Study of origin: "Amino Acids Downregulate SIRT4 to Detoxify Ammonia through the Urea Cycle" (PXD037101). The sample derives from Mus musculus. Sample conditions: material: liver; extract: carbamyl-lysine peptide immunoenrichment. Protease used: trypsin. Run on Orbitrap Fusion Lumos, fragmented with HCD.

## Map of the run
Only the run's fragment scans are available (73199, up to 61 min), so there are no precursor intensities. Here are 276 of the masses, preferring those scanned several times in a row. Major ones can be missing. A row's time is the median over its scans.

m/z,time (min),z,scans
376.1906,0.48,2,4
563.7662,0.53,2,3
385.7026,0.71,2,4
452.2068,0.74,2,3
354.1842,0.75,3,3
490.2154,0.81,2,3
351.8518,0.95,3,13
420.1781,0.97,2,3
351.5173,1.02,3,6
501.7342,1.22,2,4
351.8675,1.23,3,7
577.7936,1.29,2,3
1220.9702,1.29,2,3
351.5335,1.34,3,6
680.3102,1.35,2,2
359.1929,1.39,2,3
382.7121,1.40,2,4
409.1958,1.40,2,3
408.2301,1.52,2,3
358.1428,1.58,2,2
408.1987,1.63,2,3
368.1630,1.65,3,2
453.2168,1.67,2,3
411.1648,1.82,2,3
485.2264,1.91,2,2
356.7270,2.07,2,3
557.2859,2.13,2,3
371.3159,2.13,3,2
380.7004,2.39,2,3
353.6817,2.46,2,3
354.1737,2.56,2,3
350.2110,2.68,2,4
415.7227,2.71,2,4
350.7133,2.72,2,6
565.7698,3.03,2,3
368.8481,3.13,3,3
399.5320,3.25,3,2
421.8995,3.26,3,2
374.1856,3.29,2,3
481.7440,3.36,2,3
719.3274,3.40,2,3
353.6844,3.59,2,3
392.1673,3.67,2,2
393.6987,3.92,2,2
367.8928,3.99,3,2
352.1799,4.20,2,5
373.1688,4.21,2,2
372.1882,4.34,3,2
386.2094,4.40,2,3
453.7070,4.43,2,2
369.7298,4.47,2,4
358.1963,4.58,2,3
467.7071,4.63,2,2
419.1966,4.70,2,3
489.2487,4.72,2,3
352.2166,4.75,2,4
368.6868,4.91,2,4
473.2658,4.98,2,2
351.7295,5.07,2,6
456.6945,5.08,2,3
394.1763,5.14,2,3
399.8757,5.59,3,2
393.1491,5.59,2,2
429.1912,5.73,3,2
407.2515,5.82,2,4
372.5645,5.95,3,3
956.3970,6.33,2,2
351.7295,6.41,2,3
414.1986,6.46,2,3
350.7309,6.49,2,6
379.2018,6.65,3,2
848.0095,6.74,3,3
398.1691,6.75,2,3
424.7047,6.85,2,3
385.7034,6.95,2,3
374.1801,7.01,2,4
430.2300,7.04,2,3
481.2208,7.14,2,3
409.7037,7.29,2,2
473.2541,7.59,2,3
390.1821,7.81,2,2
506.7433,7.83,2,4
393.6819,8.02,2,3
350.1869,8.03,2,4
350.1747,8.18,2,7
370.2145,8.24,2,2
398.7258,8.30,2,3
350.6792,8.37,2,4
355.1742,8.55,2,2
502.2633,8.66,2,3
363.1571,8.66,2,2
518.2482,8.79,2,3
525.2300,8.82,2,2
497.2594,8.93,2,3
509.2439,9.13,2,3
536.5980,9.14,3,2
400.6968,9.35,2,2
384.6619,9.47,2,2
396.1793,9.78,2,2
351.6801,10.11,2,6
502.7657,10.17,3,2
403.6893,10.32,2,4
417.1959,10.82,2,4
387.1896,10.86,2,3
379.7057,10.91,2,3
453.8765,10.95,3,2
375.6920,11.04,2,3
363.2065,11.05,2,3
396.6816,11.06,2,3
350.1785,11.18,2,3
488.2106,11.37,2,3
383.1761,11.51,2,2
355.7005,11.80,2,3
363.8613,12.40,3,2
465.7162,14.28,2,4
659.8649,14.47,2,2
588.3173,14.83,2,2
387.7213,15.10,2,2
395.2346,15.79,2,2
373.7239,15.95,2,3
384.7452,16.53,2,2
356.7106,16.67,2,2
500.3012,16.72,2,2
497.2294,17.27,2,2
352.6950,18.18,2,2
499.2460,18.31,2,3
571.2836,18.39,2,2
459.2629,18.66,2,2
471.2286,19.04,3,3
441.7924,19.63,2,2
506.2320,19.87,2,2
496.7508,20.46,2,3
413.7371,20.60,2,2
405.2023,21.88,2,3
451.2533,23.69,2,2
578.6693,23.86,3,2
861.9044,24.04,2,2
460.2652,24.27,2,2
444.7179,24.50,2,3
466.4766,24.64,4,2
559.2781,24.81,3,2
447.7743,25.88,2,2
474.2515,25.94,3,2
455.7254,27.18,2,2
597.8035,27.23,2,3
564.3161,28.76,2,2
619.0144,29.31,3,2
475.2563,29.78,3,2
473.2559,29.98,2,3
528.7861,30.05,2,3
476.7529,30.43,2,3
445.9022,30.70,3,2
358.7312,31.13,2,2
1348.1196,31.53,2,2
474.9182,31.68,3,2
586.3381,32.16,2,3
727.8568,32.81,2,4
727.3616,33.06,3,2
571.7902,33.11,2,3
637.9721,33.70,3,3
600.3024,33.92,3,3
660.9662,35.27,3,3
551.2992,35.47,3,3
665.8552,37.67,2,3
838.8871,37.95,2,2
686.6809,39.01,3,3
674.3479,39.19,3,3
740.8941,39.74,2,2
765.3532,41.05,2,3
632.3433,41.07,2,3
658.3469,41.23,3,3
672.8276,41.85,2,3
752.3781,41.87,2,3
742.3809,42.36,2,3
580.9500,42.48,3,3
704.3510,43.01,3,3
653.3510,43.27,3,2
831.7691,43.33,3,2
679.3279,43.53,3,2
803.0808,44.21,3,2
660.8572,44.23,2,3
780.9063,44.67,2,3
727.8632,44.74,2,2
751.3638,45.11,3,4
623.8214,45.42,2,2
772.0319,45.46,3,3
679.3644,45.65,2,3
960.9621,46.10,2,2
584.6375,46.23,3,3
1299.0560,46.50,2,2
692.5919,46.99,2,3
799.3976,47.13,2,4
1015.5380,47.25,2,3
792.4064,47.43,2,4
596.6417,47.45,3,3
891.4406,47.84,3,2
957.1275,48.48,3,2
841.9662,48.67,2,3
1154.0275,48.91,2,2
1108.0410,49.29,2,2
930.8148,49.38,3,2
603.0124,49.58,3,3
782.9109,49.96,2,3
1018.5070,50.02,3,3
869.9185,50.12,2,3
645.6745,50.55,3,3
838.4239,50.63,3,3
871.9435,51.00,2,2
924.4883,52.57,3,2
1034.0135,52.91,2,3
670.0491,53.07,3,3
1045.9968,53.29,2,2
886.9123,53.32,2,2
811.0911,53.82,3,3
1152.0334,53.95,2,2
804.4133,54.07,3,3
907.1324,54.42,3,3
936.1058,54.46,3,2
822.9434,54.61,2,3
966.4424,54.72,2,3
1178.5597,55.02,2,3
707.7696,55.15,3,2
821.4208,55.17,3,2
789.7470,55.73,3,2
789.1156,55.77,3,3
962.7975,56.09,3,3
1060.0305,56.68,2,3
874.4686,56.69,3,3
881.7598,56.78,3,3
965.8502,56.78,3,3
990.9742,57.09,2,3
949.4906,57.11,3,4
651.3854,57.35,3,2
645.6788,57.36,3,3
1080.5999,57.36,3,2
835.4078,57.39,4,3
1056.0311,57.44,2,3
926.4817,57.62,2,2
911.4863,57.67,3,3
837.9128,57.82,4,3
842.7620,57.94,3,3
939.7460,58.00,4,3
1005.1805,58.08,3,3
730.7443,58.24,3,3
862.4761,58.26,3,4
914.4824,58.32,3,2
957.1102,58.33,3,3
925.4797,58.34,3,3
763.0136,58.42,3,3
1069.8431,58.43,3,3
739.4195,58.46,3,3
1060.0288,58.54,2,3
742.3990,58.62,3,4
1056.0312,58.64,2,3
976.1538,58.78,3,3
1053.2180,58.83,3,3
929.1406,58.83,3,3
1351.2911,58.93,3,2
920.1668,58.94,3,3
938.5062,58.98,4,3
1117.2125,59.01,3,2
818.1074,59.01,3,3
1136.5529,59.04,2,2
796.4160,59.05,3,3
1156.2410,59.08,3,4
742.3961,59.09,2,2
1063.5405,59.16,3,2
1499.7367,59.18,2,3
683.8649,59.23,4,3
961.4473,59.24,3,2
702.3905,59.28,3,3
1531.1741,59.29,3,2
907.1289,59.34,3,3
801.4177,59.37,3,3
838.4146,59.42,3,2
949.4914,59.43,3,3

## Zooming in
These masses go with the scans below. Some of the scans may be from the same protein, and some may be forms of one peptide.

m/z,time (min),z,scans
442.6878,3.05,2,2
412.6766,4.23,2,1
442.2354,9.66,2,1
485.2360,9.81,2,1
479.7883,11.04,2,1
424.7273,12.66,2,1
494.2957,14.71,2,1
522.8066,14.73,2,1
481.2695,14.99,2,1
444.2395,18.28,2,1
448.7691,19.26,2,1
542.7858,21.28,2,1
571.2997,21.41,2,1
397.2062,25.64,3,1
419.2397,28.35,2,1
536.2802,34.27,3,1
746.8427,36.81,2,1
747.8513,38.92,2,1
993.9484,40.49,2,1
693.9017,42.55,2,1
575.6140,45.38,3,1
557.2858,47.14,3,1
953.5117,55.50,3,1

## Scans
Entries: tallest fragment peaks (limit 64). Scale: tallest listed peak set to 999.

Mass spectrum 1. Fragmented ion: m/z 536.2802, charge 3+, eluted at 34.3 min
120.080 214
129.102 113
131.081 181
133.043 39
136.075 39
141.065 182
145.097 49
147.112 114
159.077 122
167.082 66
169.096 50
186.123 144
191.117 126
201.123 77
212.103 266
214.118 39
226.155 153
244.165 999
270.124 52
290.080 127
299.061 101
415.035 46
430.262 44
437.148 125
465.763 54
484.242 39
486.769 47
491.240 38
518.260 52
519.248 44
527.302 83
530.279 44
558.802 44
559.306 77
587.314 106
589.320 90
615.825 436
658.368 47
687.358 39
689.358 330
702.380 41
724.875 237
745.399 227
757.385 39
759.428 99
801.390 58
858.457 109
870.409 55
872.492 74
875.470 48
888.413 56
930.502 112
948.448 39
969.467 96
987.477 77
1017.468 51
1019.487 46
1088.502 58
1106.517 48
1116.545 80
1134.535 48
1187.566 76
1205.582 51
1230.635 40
Matched peaks: 147.112: y1 | 244.165: y2 | 430.262: y4 | 559.306: y5 | 658.368: y6 | 745.399: y7 | 465.763: y8 2+ | 558.802: y9 2+ | 587.314: y10 2+ | 1230.635: y11 | 615.825: y11 2+ | 689.358: y12 2+ | 724.875: y13 2+ | 159.077: b2 | 129.102: y1-H2O | 226.155: y2-H2O | 141.065: b2-H2O | 212.103: b3-H2O | 131.081: a2 | 530.279: precursor-H2O 3+ | 120.080: immonium F
Possible identities:
- GTAFGGWK(cam)SVESVPK (confidence 90%)
Source protein: Alcohol dehydrogenase class-3 (Adh5, P28474)

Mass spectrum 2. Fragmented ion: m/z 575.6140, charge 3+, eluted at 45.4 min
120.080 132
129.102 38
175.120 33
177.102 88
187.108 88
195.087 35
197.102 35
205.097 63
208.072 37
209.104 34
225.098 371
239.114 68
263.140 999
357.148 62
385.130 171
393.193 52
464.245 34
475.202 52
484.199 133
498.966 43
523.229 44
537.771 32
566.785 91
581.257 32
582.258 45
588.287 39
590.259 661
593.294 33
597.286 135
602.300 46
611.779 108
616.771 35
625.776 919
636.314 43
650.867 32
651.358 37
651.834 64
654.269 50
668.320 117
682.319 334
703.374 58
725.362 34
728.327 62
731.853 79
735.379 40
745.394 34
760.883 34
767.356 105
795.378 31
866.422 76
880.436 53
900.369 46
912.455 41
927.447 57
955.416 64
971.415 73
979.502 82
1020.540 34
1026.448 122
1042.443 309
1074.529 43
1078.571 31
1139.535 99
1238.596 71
Matched peaks: 263.140: y2 | 225.098: b2 | 385.130: b3 | 484.199: b4 | 597.286: b5 | 728.327: b6 | 900.369: b8 | 971.415: b9 | 1042.443: b10 | 590.259: b11 2+ | 625.776: b12 2+ | 682.319: b13 2+ | 731.853: b14 2+ | 979.502: y10-H2O | 581.257: b11-H2O 2+ | 616.771: b12-H2O 2+ | 197.102: a2 | 209.104: internal AH | 120.080: immonium F
Possible identities:
- SHC(cam)VLMGDAAHAIVPF (confidence 99%)
Source protein: Kynurenine 3-monooxygenase (Kmo, Q91WN4)

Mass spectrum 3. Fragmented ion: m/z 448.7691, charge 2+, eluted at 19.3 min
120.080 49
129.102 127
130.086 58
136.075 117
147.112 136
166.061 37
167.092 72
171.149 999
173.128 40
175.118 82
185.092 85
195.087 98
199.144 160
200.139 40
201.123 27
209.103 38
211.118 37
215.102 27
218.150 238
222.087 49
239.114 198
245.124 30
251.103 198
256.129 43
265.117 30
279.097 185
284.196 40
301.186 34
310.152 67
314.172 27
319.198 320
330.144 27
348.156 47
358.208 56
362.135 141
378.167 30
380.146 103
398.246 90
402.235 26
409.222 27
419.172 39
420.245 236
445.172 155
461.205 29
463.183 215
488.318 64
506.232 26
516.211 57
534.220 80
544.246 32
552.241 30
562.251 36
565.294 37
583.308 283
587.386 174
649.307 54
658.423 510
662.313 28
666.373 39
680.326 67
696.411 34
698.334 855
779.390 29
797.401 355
Matched peaks: 175.118: y1 | 488.318: y4 | 587.386: y5 | 658.423: y6 | 398.246: y7 2+ | 239.114: b2 | 310.152: b3 | 409.222: b4 | 245.124: y2-NH3 | 358.208: y3-NH3 | 211.118: a2
Possible identities:
- THAVILSR (confidence 98%)
Source protein: Secernin-2 (Scrn2, Q8VCA8)

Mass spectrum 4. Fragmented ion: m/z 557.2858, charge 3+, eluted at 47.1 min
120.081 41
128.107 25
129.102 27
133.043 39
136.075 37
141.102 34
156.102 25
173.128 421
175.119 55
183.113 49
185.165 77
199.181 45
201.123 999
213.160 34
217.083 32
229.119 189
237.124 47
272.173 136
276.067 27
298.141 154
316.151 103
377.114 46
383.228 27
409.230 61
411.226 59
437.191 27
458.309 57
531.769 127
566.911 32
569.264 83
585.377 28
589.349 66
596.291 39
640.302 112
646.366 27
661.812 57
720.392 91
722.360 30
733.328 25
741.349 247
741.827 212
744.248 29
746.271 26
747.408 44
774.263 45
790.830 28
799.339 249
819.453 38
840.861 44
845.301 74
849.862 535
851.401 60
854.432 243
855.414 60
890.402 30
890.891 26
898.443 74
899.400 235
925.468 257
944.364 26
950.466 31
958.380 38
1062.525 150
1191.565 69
Matched peaks: 175.119: y1 | 458.309: y4 | 589.349: y5 | 720.392: y6 | 819.453: y7 | 437.191: b4 | 722.360: b7 | 851.401: b8 | 950.466: b9
Possible identities:
- HQGNITAEVMMGILR (confidence 90%)
Source protein: Secernin-2 (Scrn2, Q8VCA8)

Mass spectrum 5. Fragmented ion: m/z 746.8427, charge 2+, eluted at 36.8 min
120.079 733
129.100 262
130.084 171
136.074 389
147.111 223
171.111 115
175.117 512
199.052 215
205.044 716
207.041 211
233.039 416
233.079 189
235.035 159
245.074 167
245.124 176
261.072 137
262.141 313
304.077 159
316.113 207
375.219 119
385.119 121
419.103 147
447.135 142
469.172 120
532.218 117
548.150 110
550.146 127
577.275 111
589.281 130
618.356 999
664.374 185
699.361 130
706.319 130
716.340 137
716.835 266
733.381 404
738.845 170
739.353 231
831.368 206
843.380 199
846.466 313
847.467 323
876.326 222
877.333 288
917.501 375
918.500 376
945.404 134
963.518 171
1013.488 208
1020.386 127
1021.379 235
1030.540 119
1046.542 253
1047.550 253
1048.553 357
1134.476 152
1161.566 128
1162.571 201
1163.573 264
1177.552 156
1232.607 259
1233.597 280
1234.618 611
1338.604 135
Matched peaks: no assignments
Possible identities: unknown

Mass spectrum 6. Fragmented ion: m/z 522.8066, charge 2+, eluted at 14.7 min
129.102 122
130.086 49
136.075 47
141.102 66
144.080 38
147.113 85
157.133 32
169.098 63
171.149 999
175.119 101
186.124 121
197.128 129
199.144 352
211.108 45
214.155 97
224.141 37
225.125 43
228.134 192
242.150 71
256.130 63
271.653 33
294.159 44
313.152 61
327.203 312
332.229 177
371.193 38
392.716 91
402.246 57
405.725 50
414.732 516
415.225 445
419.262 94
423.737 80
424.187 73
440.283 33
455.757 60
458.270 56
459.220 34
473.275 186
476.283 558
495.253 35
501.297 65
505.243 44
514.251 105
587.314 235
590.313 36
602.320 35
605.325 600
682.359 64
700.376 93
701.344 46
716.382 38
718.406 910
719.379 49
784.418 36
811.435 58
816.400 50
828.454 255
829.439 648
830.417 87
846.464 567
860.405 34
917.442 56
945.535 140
Matched peaks: 147.113: y1 | 332.229: y2 | 419.262: y3 | 476.283: y4 | 605.325: y5 | 718.406: y6 | 846.464: y7 | 423.737: y7 2+ | 945.535: y8 | 473.275: y8 2+ | 199.144: b2 | 327.203: b3 | 440.283: b4 | 129.102: y1-H2O | 130.086: y1-NH3 | 458.270: y4-H2O | 587.314: y5-H2O | 294.159: y5-H2O 2+ | 828.454: y7-H2O | 829.439: y7-NH3 | 414.732: y7-H2O 2+ | 415.225: y7-NH3 2+ | 171.149: a2 | 214.155: internal QL-CO | 228.134: internal VQ | 242.150: internal QL | 371.193: internal QLE | 459.220: internal EGSK(cam)
Possible identities:
- VVQLEGSK(cam)K (confidence 75%)
Source protein: 6-phosphogluconate dehydrogenase, decarboxylating (Pgd, Q9DCD0), if the peptide is right

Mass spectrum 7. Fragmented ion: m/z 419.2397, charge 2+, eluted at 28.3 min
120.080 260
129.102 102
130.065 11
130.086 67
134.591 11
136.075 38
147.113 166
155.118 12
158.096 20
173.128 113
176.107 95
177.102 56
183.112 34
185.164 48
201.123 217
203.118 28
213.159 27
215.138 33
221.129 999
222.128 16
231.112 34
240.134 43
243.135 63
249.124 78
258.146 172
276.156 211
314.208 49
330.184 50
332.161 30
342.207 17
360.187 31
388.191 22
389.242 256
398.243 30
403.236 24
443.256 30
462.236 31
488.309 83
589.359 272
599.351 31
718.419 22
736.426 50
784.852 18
Matched peaks: 147.113: y1 | 276.156: y2 | 389.242: y3 | 488.309: y4 | 589.359: y5 | 736.426: y6 | 249.124: b2 | 129.102: y1-H2O | 130.086: y1-NH3 | 258.146: y2-H2O | 718.419: y6-H2O | 231.112: b2-H2O | 332.161: b3-H2O | 221.129: a2 | 173.128: internal TV-CO | 183.112: internal TV-H2O | 185.164: internal VI-CO | 201.123: internal TV | 213.159: internal VI | 215.138: internal IE-CO | 243.135: internal IE | 314.208: internal TVI | 120.080: immonium F
Possible identities:
- TFTVIEK (confidence 99%)
Source protein: Delta(3,5)-Delta(2,4)-dienoyl-CoA isomerase, mitochondrial (Ech1, O35459)

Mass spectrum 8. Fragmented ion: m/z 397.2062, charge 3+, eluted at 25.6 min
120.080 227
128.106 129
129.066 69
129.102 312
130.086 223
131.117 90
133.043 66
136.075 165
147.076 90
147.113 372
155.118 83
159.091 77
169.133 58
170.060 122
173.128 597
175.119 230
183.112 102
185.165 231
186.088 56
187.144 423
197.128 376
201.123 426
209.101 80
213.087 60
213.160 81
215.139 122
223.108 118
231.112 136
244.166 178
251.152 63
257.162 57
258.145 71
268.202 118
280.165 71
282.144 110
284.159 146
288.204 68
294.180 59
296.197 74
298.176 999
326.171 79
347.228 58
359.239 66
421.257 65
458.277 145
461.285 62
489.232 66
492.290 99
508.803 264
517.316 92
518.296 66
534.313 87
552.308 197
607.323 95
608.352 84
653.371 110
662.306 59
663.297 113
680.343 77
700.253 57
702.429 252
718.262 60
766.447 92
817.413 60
Matched peaks: 147.113: y1 | 817.413: y7 | 489.232: y8 2+ | 213.160: b2 | 129.102: y1-H2O | 130.086: y1-NH3 | 185.165: a2 | 120.080: immonium F | 133.043: immonium C(cam)
Possible identities:
- LVC(cam)GEHSFIK (confidence 90%)
Source protein: Interferon-activable protein 204 (Ifi204, P0DOV2)

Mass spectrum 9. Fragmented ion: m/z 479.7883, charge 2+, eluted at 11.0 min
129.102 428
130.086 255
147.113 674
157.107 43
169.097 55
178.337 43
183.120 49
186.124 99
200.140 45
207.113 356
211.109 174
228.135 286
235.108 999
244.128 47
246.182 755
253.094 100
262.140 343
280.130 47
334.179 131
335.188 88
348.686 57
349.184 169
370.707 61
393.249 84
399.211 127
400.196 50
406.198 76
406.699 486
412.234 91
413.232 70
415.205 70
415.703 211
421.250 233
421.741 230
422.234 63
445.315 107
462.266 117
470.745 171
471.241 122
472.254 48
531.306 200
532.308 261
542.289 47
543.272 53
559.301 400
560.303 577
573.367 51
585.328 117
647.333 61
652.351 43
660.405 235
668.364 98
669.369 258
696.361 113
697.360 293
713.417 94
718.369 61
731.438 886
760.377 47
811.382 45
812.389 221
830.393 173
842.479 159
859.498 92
Matched peaks: 147.113: y1 | 445.315: y3 | 573.367: y4 | 660.405: y5 | 731.438: y6 | 859.498: y7 | 228.135: b2 | 129.102: y1-H2O | 130.086: y1-NH3 | 713.417: y6-H2O | 842.479: y7-NH3 | 421.250: y7-H2O 2+ | 421.741: y7-NH3 2+ | 211.109: b2-NH3 | 200.140: a2 | 472.254: internal ASQK(cam)
Possible identities:
- VQASQK(cam)LK (confidence 75%)
Source protein: 6-phosphogluconate dehydrogenase, decarboxylating (Pgd, Q9DCD0), if the peptide is right

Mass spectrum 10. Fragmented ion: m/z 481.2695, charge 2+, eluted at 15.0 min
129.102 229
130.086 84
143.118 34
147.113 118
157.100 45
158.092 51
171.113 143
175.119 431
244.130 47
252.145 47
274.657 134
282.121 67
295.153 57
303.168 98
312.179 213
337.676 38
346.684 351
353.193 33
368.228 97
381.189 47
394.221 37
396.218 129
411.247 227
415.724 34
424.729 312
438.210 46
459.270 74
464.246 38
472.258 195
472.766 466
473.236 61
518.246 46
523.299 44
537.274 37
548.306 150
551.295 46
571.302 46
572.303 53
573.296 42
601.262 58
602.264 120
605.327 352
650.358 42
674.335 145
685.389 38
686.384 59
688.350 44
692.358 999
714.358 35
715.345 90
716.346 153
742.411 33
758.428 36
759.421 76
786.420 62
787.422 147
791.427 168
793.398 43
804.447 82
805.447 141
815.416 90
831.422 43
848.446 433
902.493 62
Matched peaks: 175.119: y1 | 312.179: y2 | 411.247: y3 | 548.306: y4 | 274.657: y4 2+ | 605.327: y5 | 303.168: y5 2+ | 692.358: y6 | 346.684: y6 2+ | 791.427: y7 | 396.218: y7 2+ | 848.446: y8 | 424.729: y8 2+ | 171.113: b2 | 551.295: b6 | 650.358: b7 | 787.422: b8 | 158.092: y1-NH3 | 295.153: y2-NH3 | 337.676: y6-H2O 2+ | 831.422: y8-NH3 | 415.724: y8-H2O 2+ | 143.118: a2 | 523.299: a6 | 244.130: internal GVS | 282.121: internal SGH | 381.189: internal VSGH
Possible identities:
- LGVSGHVHR (confidence 99%)
Source protein: Solute carrier family 25 member 16 (Slc25a16, Q8C0K5)

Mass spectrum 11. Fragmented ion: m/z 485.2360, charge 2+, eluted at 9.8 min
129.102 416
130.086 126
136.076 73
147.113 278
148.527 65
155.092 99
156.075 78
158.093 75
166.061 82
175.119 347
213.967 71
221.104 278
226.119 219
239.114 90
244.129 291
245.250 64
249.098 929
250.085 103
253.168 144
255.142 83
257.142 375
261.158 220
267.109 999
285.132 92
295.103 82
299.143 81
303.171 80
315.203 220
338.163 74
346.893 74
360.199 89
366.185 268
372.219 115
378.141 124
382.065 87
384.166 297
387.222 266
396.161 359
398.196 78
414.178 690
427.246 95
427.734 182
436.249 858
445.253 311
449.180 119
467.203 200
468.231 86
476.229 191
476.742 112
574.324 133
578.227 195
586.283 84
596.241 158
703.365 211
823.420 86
Matched peaks: 147.113: y1 | 261.158: y2 | 574.324: y5 | 703.365: y6 | 267.109: b2 | 396.161: b3 | 596.241: b5 | 129.102: y1-H2O | 130.086: y1-NH3 | 244.129: y2-NH3 | 249.098: b2-H2O | 378.141: b3-H2O | 449.180: b4-H2O | 578.227: b5-H2O | 239.114: a2 | 476.229: precursor-H2O 2+
Possible identities:
- EHEAEINK (confidence 99%)
Source protein: GRIP and coiled-coil domain-containing protein 2 (Gcc2, Q8CHG3)

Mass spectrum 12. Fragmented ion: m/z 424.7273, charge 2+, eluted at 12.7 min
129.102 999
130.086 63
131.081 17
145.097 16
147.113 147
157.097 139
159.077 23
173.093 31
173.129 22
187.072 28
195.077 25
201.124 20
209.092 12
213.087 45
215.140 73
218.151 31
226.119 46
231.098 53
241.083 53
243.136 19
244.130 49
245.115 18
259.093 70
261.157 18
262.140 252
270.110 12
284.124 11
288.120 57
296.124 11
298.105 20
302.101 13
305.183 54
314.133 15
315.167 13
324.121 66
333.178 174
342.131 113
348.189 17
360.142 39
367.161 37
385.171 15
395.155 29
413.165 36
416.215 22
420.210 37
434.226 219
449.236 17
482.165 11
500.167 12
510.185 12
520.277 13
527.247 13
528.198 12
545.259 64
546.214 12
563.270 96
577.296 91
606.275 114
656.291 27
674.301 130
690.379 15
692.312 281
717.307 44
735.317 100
Matched peaks: 147.113: y1 | 261.157: y2 | 348.189: y3 | 449.236: y4 | 520.277: y5 | 577.296: y6 | 690.379: y7 | 159.077: b2 | 129.102: y1-H2O | 130.086: y1-NH3 | 244.130: y2-NH3 | 131.081: a2 | 416.215: precursor-NH3 2+
Possible identities:
- ASIGATSNK (confidence 90%)
Source protein: Citramalyl-CoA lyase, mitochondrial (Clybl, Q8R4N0)

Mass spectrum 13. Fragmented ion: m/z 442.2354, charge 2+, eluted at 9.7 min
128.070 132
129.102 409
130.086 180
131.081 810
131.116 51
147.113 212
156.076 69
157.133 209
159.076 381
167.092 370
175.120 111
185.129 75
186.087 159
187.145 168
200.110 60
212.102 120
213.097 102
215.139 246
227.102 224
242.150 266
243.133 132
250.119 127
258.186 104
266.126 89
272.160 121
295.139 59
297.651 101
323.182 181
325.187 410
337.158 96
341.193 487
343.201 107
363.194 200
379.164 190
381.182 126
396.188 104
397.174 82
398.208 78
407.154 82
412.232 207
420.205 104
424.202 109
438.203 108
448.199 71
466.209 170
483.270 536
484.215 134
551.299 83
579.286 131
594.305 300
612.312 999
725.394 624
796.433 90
Matched peaks: 147.113: y1 | 341.193: y2 | 412.232: y3 | 483.270: y4 | 612.312: y5 | 725.394: y6 | 796.433: y7 | 159.076: b2 | 272.160: b3 | 129.102: y1-H2O | 130.086: y1-NH3 | 323.182: y2-H2O | 594.305: y5-H2O | 297.651: y5-H2O 2+ | 131.081: a2 | 157.133: internal AL-CO | 185.129: internal AL | 215.139: internal LE-CO | 243.133: internal LE | 266.126: internal AH(cam)
Possible identities:
- SALEAAH(cam)K (confidence 90%)
Source protein: Alcohol dehydrogenase class-3 (Adh5, P28474)

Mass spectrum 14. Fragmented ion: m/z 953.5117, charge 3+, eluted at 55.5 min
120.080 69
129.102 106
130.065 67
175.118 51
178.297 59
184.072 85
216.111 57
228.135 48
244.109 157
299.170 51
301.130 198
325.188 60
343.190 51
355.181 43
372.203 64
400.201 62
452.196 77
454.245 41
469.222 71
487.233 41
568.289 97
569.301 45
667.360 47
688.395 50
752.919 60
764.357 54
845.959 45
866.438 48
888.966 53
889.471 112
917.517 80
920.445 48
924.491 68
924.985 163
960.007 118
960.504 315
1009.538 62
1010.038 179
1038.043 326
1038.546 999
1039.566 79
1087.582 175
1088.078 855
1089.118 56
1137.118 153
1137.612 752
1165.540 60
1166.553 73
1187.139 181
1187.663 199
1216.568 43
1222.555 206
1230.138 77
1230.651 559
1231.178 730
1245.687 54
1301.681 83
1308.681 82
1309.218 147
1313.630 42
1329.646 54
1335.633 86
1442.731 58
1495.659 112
Matched peaks: 175.118: y1 | 917.517: y8 | 888.966: y16 2+ | 924.491: y17 2+ | 960.007: y18 2+ | 1009.538: y19 2+ | 1038.043: y20 2+ | 1087.582: y21 2+ | 1137.118: y22 2+ | 244.109: b2 | 301.130: b3 | 400.201: b4 | 487.233: b5 | 469.222: b5-H2O | 568.289: b6-H2O | 667.360: b7-H2O | 216.111: a2 | 372.203: a4 | 228.135: internal GVA | 299.170: internal GVAA | 120.080: immonium F | 889.471: y16 2+ 13C
Possible identities:
- GWGVSVVVGVAASGEEISTRPFQLVTGR (confidence 90%)
Source protein: Alcohol dehydrogenase class-3 (Adh5, P28474)

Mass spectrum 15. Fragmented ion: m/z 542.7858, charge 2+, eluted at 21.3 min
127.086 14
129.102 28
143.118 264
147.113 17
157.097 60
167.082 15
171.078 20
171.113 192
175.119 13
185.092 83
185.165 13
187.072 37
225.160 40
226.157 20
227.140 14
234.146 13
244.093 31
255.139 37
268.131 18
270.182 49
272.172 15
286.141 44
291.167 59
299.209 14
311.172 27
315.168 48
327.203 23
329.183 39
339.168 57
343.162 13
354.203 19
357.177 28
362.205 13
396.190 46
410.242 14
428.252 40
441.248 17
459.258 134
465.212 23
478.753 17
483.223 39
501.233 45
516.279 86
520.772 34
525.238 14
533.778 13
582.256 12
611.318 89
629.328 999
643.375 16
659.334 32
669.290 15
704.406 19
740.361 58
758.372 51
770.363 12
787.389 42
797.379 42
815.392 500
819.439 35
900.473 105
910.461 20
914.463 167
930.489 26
Matched peaks: no assignments
Possible identities: not identified

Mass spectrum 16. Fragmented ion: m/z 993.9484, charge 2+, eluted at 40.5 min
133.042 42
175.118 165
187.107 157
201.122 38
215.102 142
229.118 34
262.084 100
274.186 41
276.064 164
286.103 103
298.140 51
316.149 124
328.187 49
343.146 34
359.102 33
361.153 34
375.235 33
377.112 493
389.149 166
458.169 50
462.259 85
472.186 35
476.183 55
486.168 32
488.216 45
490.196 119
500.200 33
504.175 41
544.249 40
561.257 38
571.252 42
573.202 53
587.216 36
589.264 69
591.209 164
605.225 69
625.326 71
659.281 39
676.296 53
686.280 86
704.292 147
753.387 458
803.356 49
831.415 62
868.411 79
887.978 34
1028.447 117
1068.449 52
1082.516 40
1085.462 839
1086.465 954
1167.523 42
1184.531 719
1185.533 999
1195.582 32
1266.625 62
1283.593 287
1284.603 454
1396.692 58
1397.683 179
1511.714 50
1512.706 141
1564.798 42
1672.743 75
Matched peaks: 175.118: y1 | 274.186: y2 | 375.235: y3 | 462.259: y4 | 625.326: y5 | 753.387: y7 | 868.411: y8 | 1028.447: y9 | 1085.462: y10 | 1184.531: y11 | 1283.593: y12 | 1396.692: y13 | 1511.714: y14 | 215.102: b2 | 316.149: b3 | 476.183: b4 | 591.209: b5 | 704.292: b6 | 803.356: b7 | 1068.449: y10-NH3 | 298.140: b3-H2O | 458.169: b4-H2O | 573.202: b5-H2O | 686.280: b6-H2O | 187.107: a2 | 676.296: a6 | 201.122: internal VT | 229.118: internal DL | 262.084: internal TC(cam) | 276.064: internal C(cam)D | 328.187: internal DLV | 359.102: internal TC(cam)D-H2O | 361.153: internal VTC(cam) | 377.112: internal TC(cam)D | 389.149: internal C(cam)DL | 488.216: internal C(cam)DLV | 490.196: internal TC(cam)DL | 133.042: immonium C(cam) | 1086.465: y10 13C | 1185.533: y11 13C
Possible identities:
- DVTC(cam)DLVVGC(cam)DGAYSTVR (confidence 99%)
Source protein: Kynurenine 3-monooxygenase (Kmo, Q91WN4)

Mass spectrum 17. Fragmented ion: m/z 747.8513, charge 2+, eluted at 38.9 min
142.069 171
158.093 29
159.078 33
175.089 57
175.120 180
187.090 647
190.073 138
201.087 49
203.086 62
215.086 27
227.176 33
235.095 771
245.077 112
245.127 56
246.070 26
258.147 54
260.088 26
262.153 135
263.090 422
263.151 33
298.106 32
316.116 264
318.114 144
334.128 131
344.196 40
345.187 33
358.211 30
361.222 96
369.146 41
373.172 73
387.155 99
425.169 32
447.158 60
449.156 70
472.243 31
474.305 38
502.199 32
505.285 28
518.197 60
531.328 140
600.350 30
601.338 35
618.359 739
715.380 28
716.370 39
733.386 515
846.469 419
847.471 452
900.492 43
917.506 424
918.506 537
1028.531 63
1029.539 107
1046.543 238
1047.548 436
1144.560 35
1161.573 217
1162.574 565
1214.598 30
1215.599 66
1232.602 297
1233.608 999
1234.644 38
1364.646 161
Matched peaks: 175.120: y1 | 262.153: y2 | 361.222: y3 | 474.305: y4 | 531.328: y5 | 618.359: y6 | 733.386: y7 | 846.469: y8 | 917.506: y9 | 1046.543: y10 | 1161.573: y11 | 1232.602: y12 | 263.090: b2 | 334.128: b3 | 449.156: b4 | 158.093: y1-NH3 | 245.127: y2-NH3 | 344.196: y3-NH3 | 600.350: y6-H2O | 601.338: y6-NH3 | 715.380: y7-H2O | 716.370: y7-NH3 | 900.492: y9-NH3 | 1028.531: y10-H2O | 1029.539: y10-NH3 | 1144.560: y11-NH3 | 1214.598: y12-H2O | 1215.599: y12-NH3 | 245.077: b2-H2O | 316.116: b3-H2O | 235.095: a2 | 175.089: internal MA-CO | 201.087: internal EA | 203.086: internal MA | 258.147: internal SGL | 260.088: internal DSG | 318.114: internal MAD | 373.172: internal LDSG | 387.155: internal ADEA | 447.158: internal MADE | 847.471: y8 13C
Possible identities:
- MMADEALDSGLVSR (confidence 99%)
Source protein: Delta(3,5)-Delta(2,4)-dienoyl-CoA isomerase, mitochondrial (Ech1, O35459)

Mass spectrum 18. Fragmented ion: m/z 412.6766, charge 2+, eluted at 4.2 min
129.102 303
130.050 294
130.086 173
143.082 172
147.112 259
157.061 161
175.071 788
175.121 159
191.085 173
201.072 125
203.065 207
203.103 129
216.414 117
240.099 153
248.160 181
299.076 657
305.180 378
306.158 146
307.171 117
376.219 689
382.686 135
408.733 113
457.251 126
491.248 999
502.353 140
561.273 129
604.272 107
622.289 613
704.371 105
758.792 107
Matched peaks: 147.112: y1 | 248.160: y2 | 305.180: y3 | 376.219: y4 | 491.248: y5 | 622.289: y6 | 203.065: b2 | 129.102: y1-H2O | 130.086: y1-NH3 | 604.272: y6-H2O | 175.071: a2
Possible identities:
- DSMDAGTK (confidence 99%)
Source protein: Protein FAM136A (Fam136a, Q9CR98)

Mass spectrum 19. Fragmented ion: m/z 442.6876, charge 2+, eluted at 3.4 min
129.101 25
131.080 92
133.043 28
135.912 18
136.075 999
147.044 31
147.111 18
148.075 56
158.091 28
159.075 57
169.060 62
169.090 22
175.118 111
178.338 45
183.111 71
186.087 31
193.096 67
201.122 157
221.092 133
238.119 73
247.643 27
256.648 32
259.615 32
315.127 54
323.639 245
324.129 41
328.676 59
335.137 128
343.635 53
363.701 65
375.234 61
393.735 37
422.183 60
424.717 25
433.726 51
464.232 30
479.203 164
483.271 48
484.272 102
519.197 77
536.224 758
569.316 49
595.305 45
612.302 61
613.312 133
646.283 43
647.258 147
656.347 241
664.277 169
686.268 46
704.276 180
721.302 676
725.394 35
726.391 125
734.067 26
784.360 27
Matched peaks: 175.118: y1 | 422.183: y3 | 479.203: y4 | 536.224: y5 | 664.277: y6 | 721.302: y7 | 221.092: b2 | 158.091: y1-NH3 | 519.197: y5-NH3 | 259.615: y5-H2O 2+ | 647.258: y6-NH3 | 323.639: y6-H2O 2+ | 324.129: y6-NH3 2+ | 704.276: y7-NH3 | 193.096: a2 | 186.087: internal GQ | 133.043: immonium C(cam) | 136.075: immonium Y
Possible identities:
- YGQGGSC(cam)R (confidence 99%)
Source protein: Secernin-2 (Scrn2, Q8VCA8)

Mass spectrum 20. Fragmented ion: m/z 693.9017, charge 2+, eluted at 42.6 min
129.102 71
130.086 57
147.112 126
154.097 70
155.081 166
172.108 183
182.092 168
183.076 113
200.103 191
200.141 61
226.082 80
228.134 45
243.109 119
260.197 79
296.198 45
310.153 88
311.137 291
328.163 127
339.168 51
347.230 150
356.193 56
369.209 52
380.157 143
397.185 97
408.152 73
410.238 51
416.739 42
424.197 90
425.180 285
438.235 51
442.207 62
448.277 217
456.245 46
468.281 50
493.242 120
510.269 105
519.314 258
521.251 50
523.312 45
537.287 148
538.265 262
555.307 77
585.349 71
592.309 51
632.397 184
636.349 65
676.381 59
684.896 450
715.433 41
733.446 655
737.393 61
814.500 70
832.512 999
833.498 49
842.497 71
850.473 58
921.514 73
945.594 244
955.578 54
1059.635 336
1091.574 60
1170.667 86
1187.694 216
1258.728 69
Matched peaks: 147.112: y1 | 260.197: y2 | 347.230: y3 | 448.277: y4 | 519.314: y5 | 632.397: y6 | 733.446: y7 | 832.512: y8 | 945.594: y9 | 1059.635: y10 | 1187.694: y11 | 1258.728: y12 | 200.103: b2 | 328.163: b3 | 442.207: b4 | 129.102: y1-H2O | 130.086: y1-NH3 | 715.433: y7-H2O | 814.500: y8-H2O | 1170.667: y11-NH3 | 585.349: y11-H2O 2+ | 182.092: b2-H2O | 183.076: b2-NH3 | 310.153: b3-H2O | 311.137: b3-NH3 | 424.197: b4-H2O | 425.180: b4-NH3 | 537.287: b5-H2O | 538.265: b5-NH3 | 636.349: b6-H2O | 737.393: b7-H2O | 850.473: b8-H2O | 921.514: b9-H2O | 172.108: a2 | 684.896: precursor-H2O 2+ | 200.141: internal NI-CO | 228.134: internal NI | 243.109: internal QN | 356.193: internal QNI
Possible identities:
- QAQNIVTLATSIK (confidence 99%)
Source protein: Citramalyl-CoA lyase, mitochondrial (Clybl, Q8R4N0)

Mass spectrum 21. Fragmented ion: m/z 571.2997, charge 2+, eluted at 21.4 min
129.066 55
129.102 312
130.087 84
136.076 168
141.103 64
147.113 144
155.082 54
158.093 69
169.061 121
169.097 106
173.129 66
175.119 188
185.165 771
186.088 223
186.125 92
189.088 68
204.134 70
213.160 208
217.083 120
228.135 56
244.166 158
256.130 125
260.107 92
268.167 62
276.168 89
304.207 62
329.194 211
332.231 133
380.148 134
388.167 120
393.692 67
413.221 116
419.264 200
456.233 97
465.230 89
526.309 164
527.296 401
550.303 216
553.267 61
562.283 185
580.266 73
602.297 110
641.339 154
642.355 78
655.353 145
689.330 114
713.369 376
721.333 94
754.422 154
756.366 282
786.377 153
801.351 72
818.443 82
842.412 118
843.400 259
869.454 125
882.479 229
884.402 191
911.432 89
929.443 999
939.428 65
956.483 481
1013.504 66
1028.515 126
Matched peaks: 147.113: y1 | 332.231: y2 | 419.264: y3 | 550.303: y4 | 713.369: y5 | 842.412: y6 | 929.443: y7 | 465.230: y7 2+ | 1028.515: y8 | 213.160: b2 | 129.102: y1-H2O | 130.087: y1-NH3 | 911.432: y7-H2O | 185.165: a2 | 380.148: internal SEY | 136.076: immonium Y
Possible identities:
- LVSEYMSK(cam)K (confidence 75%)
Source protein: Alcohol dehydrogenase class-3 (Adh5, P28474), if the peptide is right

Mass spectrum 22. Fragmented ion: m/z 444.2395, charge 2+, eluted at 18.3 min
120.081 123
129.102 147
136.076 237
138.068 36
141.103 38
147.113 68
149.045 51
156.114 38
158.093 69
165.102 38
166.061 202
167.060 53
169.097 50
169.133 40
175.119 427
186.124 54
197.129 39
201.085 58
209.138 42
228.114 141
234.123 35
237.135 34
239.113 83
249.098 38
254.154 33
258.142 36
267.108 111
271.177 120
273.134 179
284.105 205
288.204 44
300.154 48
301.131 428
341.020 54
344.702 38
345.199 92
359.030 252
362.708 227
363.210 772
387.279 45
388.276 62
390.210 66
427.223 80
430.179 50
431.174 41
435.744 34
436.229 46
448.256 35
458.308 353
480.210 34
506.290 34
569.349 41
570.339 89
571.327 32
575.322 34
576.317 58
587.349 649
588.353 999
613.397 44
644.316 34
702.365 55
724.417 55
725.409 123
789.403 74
Matched peaks: 175.119: y1 | 288.204: y2 | 387.279: y3 | 458.308: y4 | 587.349: y5 | 724.417: y6 | 362.708: y6 2+ | 301.131: b2 | 430.179: b3 | 158.093: y1-NH3 | 271.177: y2-NH3 | 569.349: y5-H2O | 273.134: a2 | 300.154: internal EAV | 136.076: immonium Y
Possible identities:
- YHEAVLR (confidence 99%)
Source protein: Kynurenine 3-monooxygenase (Kmo, Q91WN4)

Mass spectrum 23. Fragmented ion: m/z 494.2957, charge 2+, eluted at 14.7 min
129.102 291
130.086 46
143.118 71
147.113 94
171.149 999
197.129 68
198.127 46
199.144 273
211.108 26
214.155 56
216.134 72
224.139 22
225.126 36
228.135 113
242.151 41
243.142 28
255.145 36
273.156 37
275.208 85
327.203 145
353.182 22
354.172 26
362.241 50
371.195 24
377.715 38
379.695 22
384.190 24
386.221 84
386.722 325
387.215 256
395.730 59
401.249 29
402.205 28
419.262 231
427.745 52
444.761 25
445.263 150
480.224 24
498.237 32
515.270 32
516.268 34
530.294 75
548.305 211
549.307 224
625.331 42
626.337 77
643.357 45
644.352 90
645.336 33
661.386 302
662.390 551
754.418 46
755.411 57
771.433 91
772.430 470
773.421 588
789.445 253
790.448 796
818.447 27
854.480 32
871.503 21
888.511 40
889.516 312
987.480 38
Matched peaks: 147.113: y1 | 275.208: y2 | 362.241: y3 | 419.262: y4 | 548.305: y5 | 661.386: y6 | 789.445: y7 | 888.511: y8 | 444.761: y8 2+ | 199.144: b2 | 327.203: b3 | 129.102: y1-H2O | 130.086: y1-NH3 | 401.249: y4-H2O | 530.294: y5-H2O | 771.433: y7-H2O | 386.221: y7-H2O 2+ | 171.149: a2 | 214.155: internal QL-CO | 216.134: internal SK | 228.135: internal VQ | 242.151: internal QL | 255.145: internal GSK-H2O | 273.156: internal GSK | 353.182: internal QLE-H2O | 371.195: internal QLE
Possible identities:
- VVQLEGSKK (confidence 99%)
Source protein: 6-phosphogluconate dehydrogenase, decarboxylating (Pgd, Q9DCD0)

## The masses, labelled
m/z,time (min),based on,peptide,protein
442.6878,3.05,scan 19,YGQGGSC(cam)R,Scrn2
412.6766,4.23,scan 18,DSMDAGTK,Fam136a
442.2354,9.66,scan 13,SALEAAH(cam)K,Adh5
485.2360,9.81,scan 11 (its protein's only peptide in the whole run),EHEAEINK,Gcc2 (rests on one peptide)
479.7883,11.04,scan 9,VQASQK(cam)LK (uncertain),"Pgd, if the peptide is right"
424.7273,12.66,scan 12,ASIGATSNK,Clybl
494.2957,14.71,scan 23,VVQLEGSKK,Pgd
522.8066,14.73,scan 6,VVQLEGSK(cam)K (uncertain),"Pgd, if the peptide is right"
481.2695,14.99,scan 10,LGVSGHVHR,Slc25a16
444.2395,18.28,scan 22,YHEAVLR,Kmo
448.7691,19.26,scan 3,THAVILSR,Scrn2
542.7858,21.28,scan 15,unlabelled,-
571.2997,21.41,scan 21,LVSEYMSK(cam)K (uncertain),"Adh5, if the peptide is right"
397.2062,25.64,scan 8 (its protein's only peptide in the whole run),LVC(cam)GEHSFIK,Ifi204 (rests on one peptide)
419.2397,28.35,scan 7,TFTVIEK,Ech1
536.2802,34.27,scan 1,GTAFGGWK(cam)SVESVPK,Adh5
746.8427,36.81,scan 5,unlabelled,-
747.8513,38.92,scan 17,MMADEALDSGLVSR,Ech1
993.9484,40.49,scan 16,DVTC(cam)DLVVGC(cam)DGAYSTVR,Kmo
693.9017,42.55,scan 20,QAQNIVTLATSIK,Clybl
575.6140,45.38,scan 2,SHC(cam)VLMGDAAHAIVPF,Kmo
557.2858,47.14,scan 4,HQGNITAEVMMGILR,Scrn2
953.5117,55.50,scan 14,GWGVSVVVGVAASGEEISTRPFQLVTGR,Adh5

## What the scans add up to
- Scans 1, 13 and 14: 3 peptides of Alcohol dehydrogenase class-3 (Adh5, P28474). These scans cover residues 277-312 and 316-330 of its 374 residues. Scan 21 may belong here too.
- Scans 2, 16 and 22: 3 peptides of Kynurenine 3-monooxygenase (Kmo, Q91WN4). These scans cover residues 157-174, 297-312 and 408-414 of its 479 residues.
- Scans 3, 4 and 19: 3 peptides of Secernin-2 (Scrn2, Q8VCA8). These scans cover residues 70-77, 142-149 and 256-270 of its 425 residues.
- Scans 7 and 17: 2 peptides of Delta(3,5)-Delta(2,4)-dienoyl-CoA isomerase, mitochondrial (Ech1, O35459). These scans cover residues 151-157 and 231-244 of its 327 residues.
- Scans 12 and 20: 2 peptides of Citramalyl-CoA lyase, mitochondrial (Clybl, Q8R4N0). These scans cover residues 207-215 and 324-336 of its 338 residues.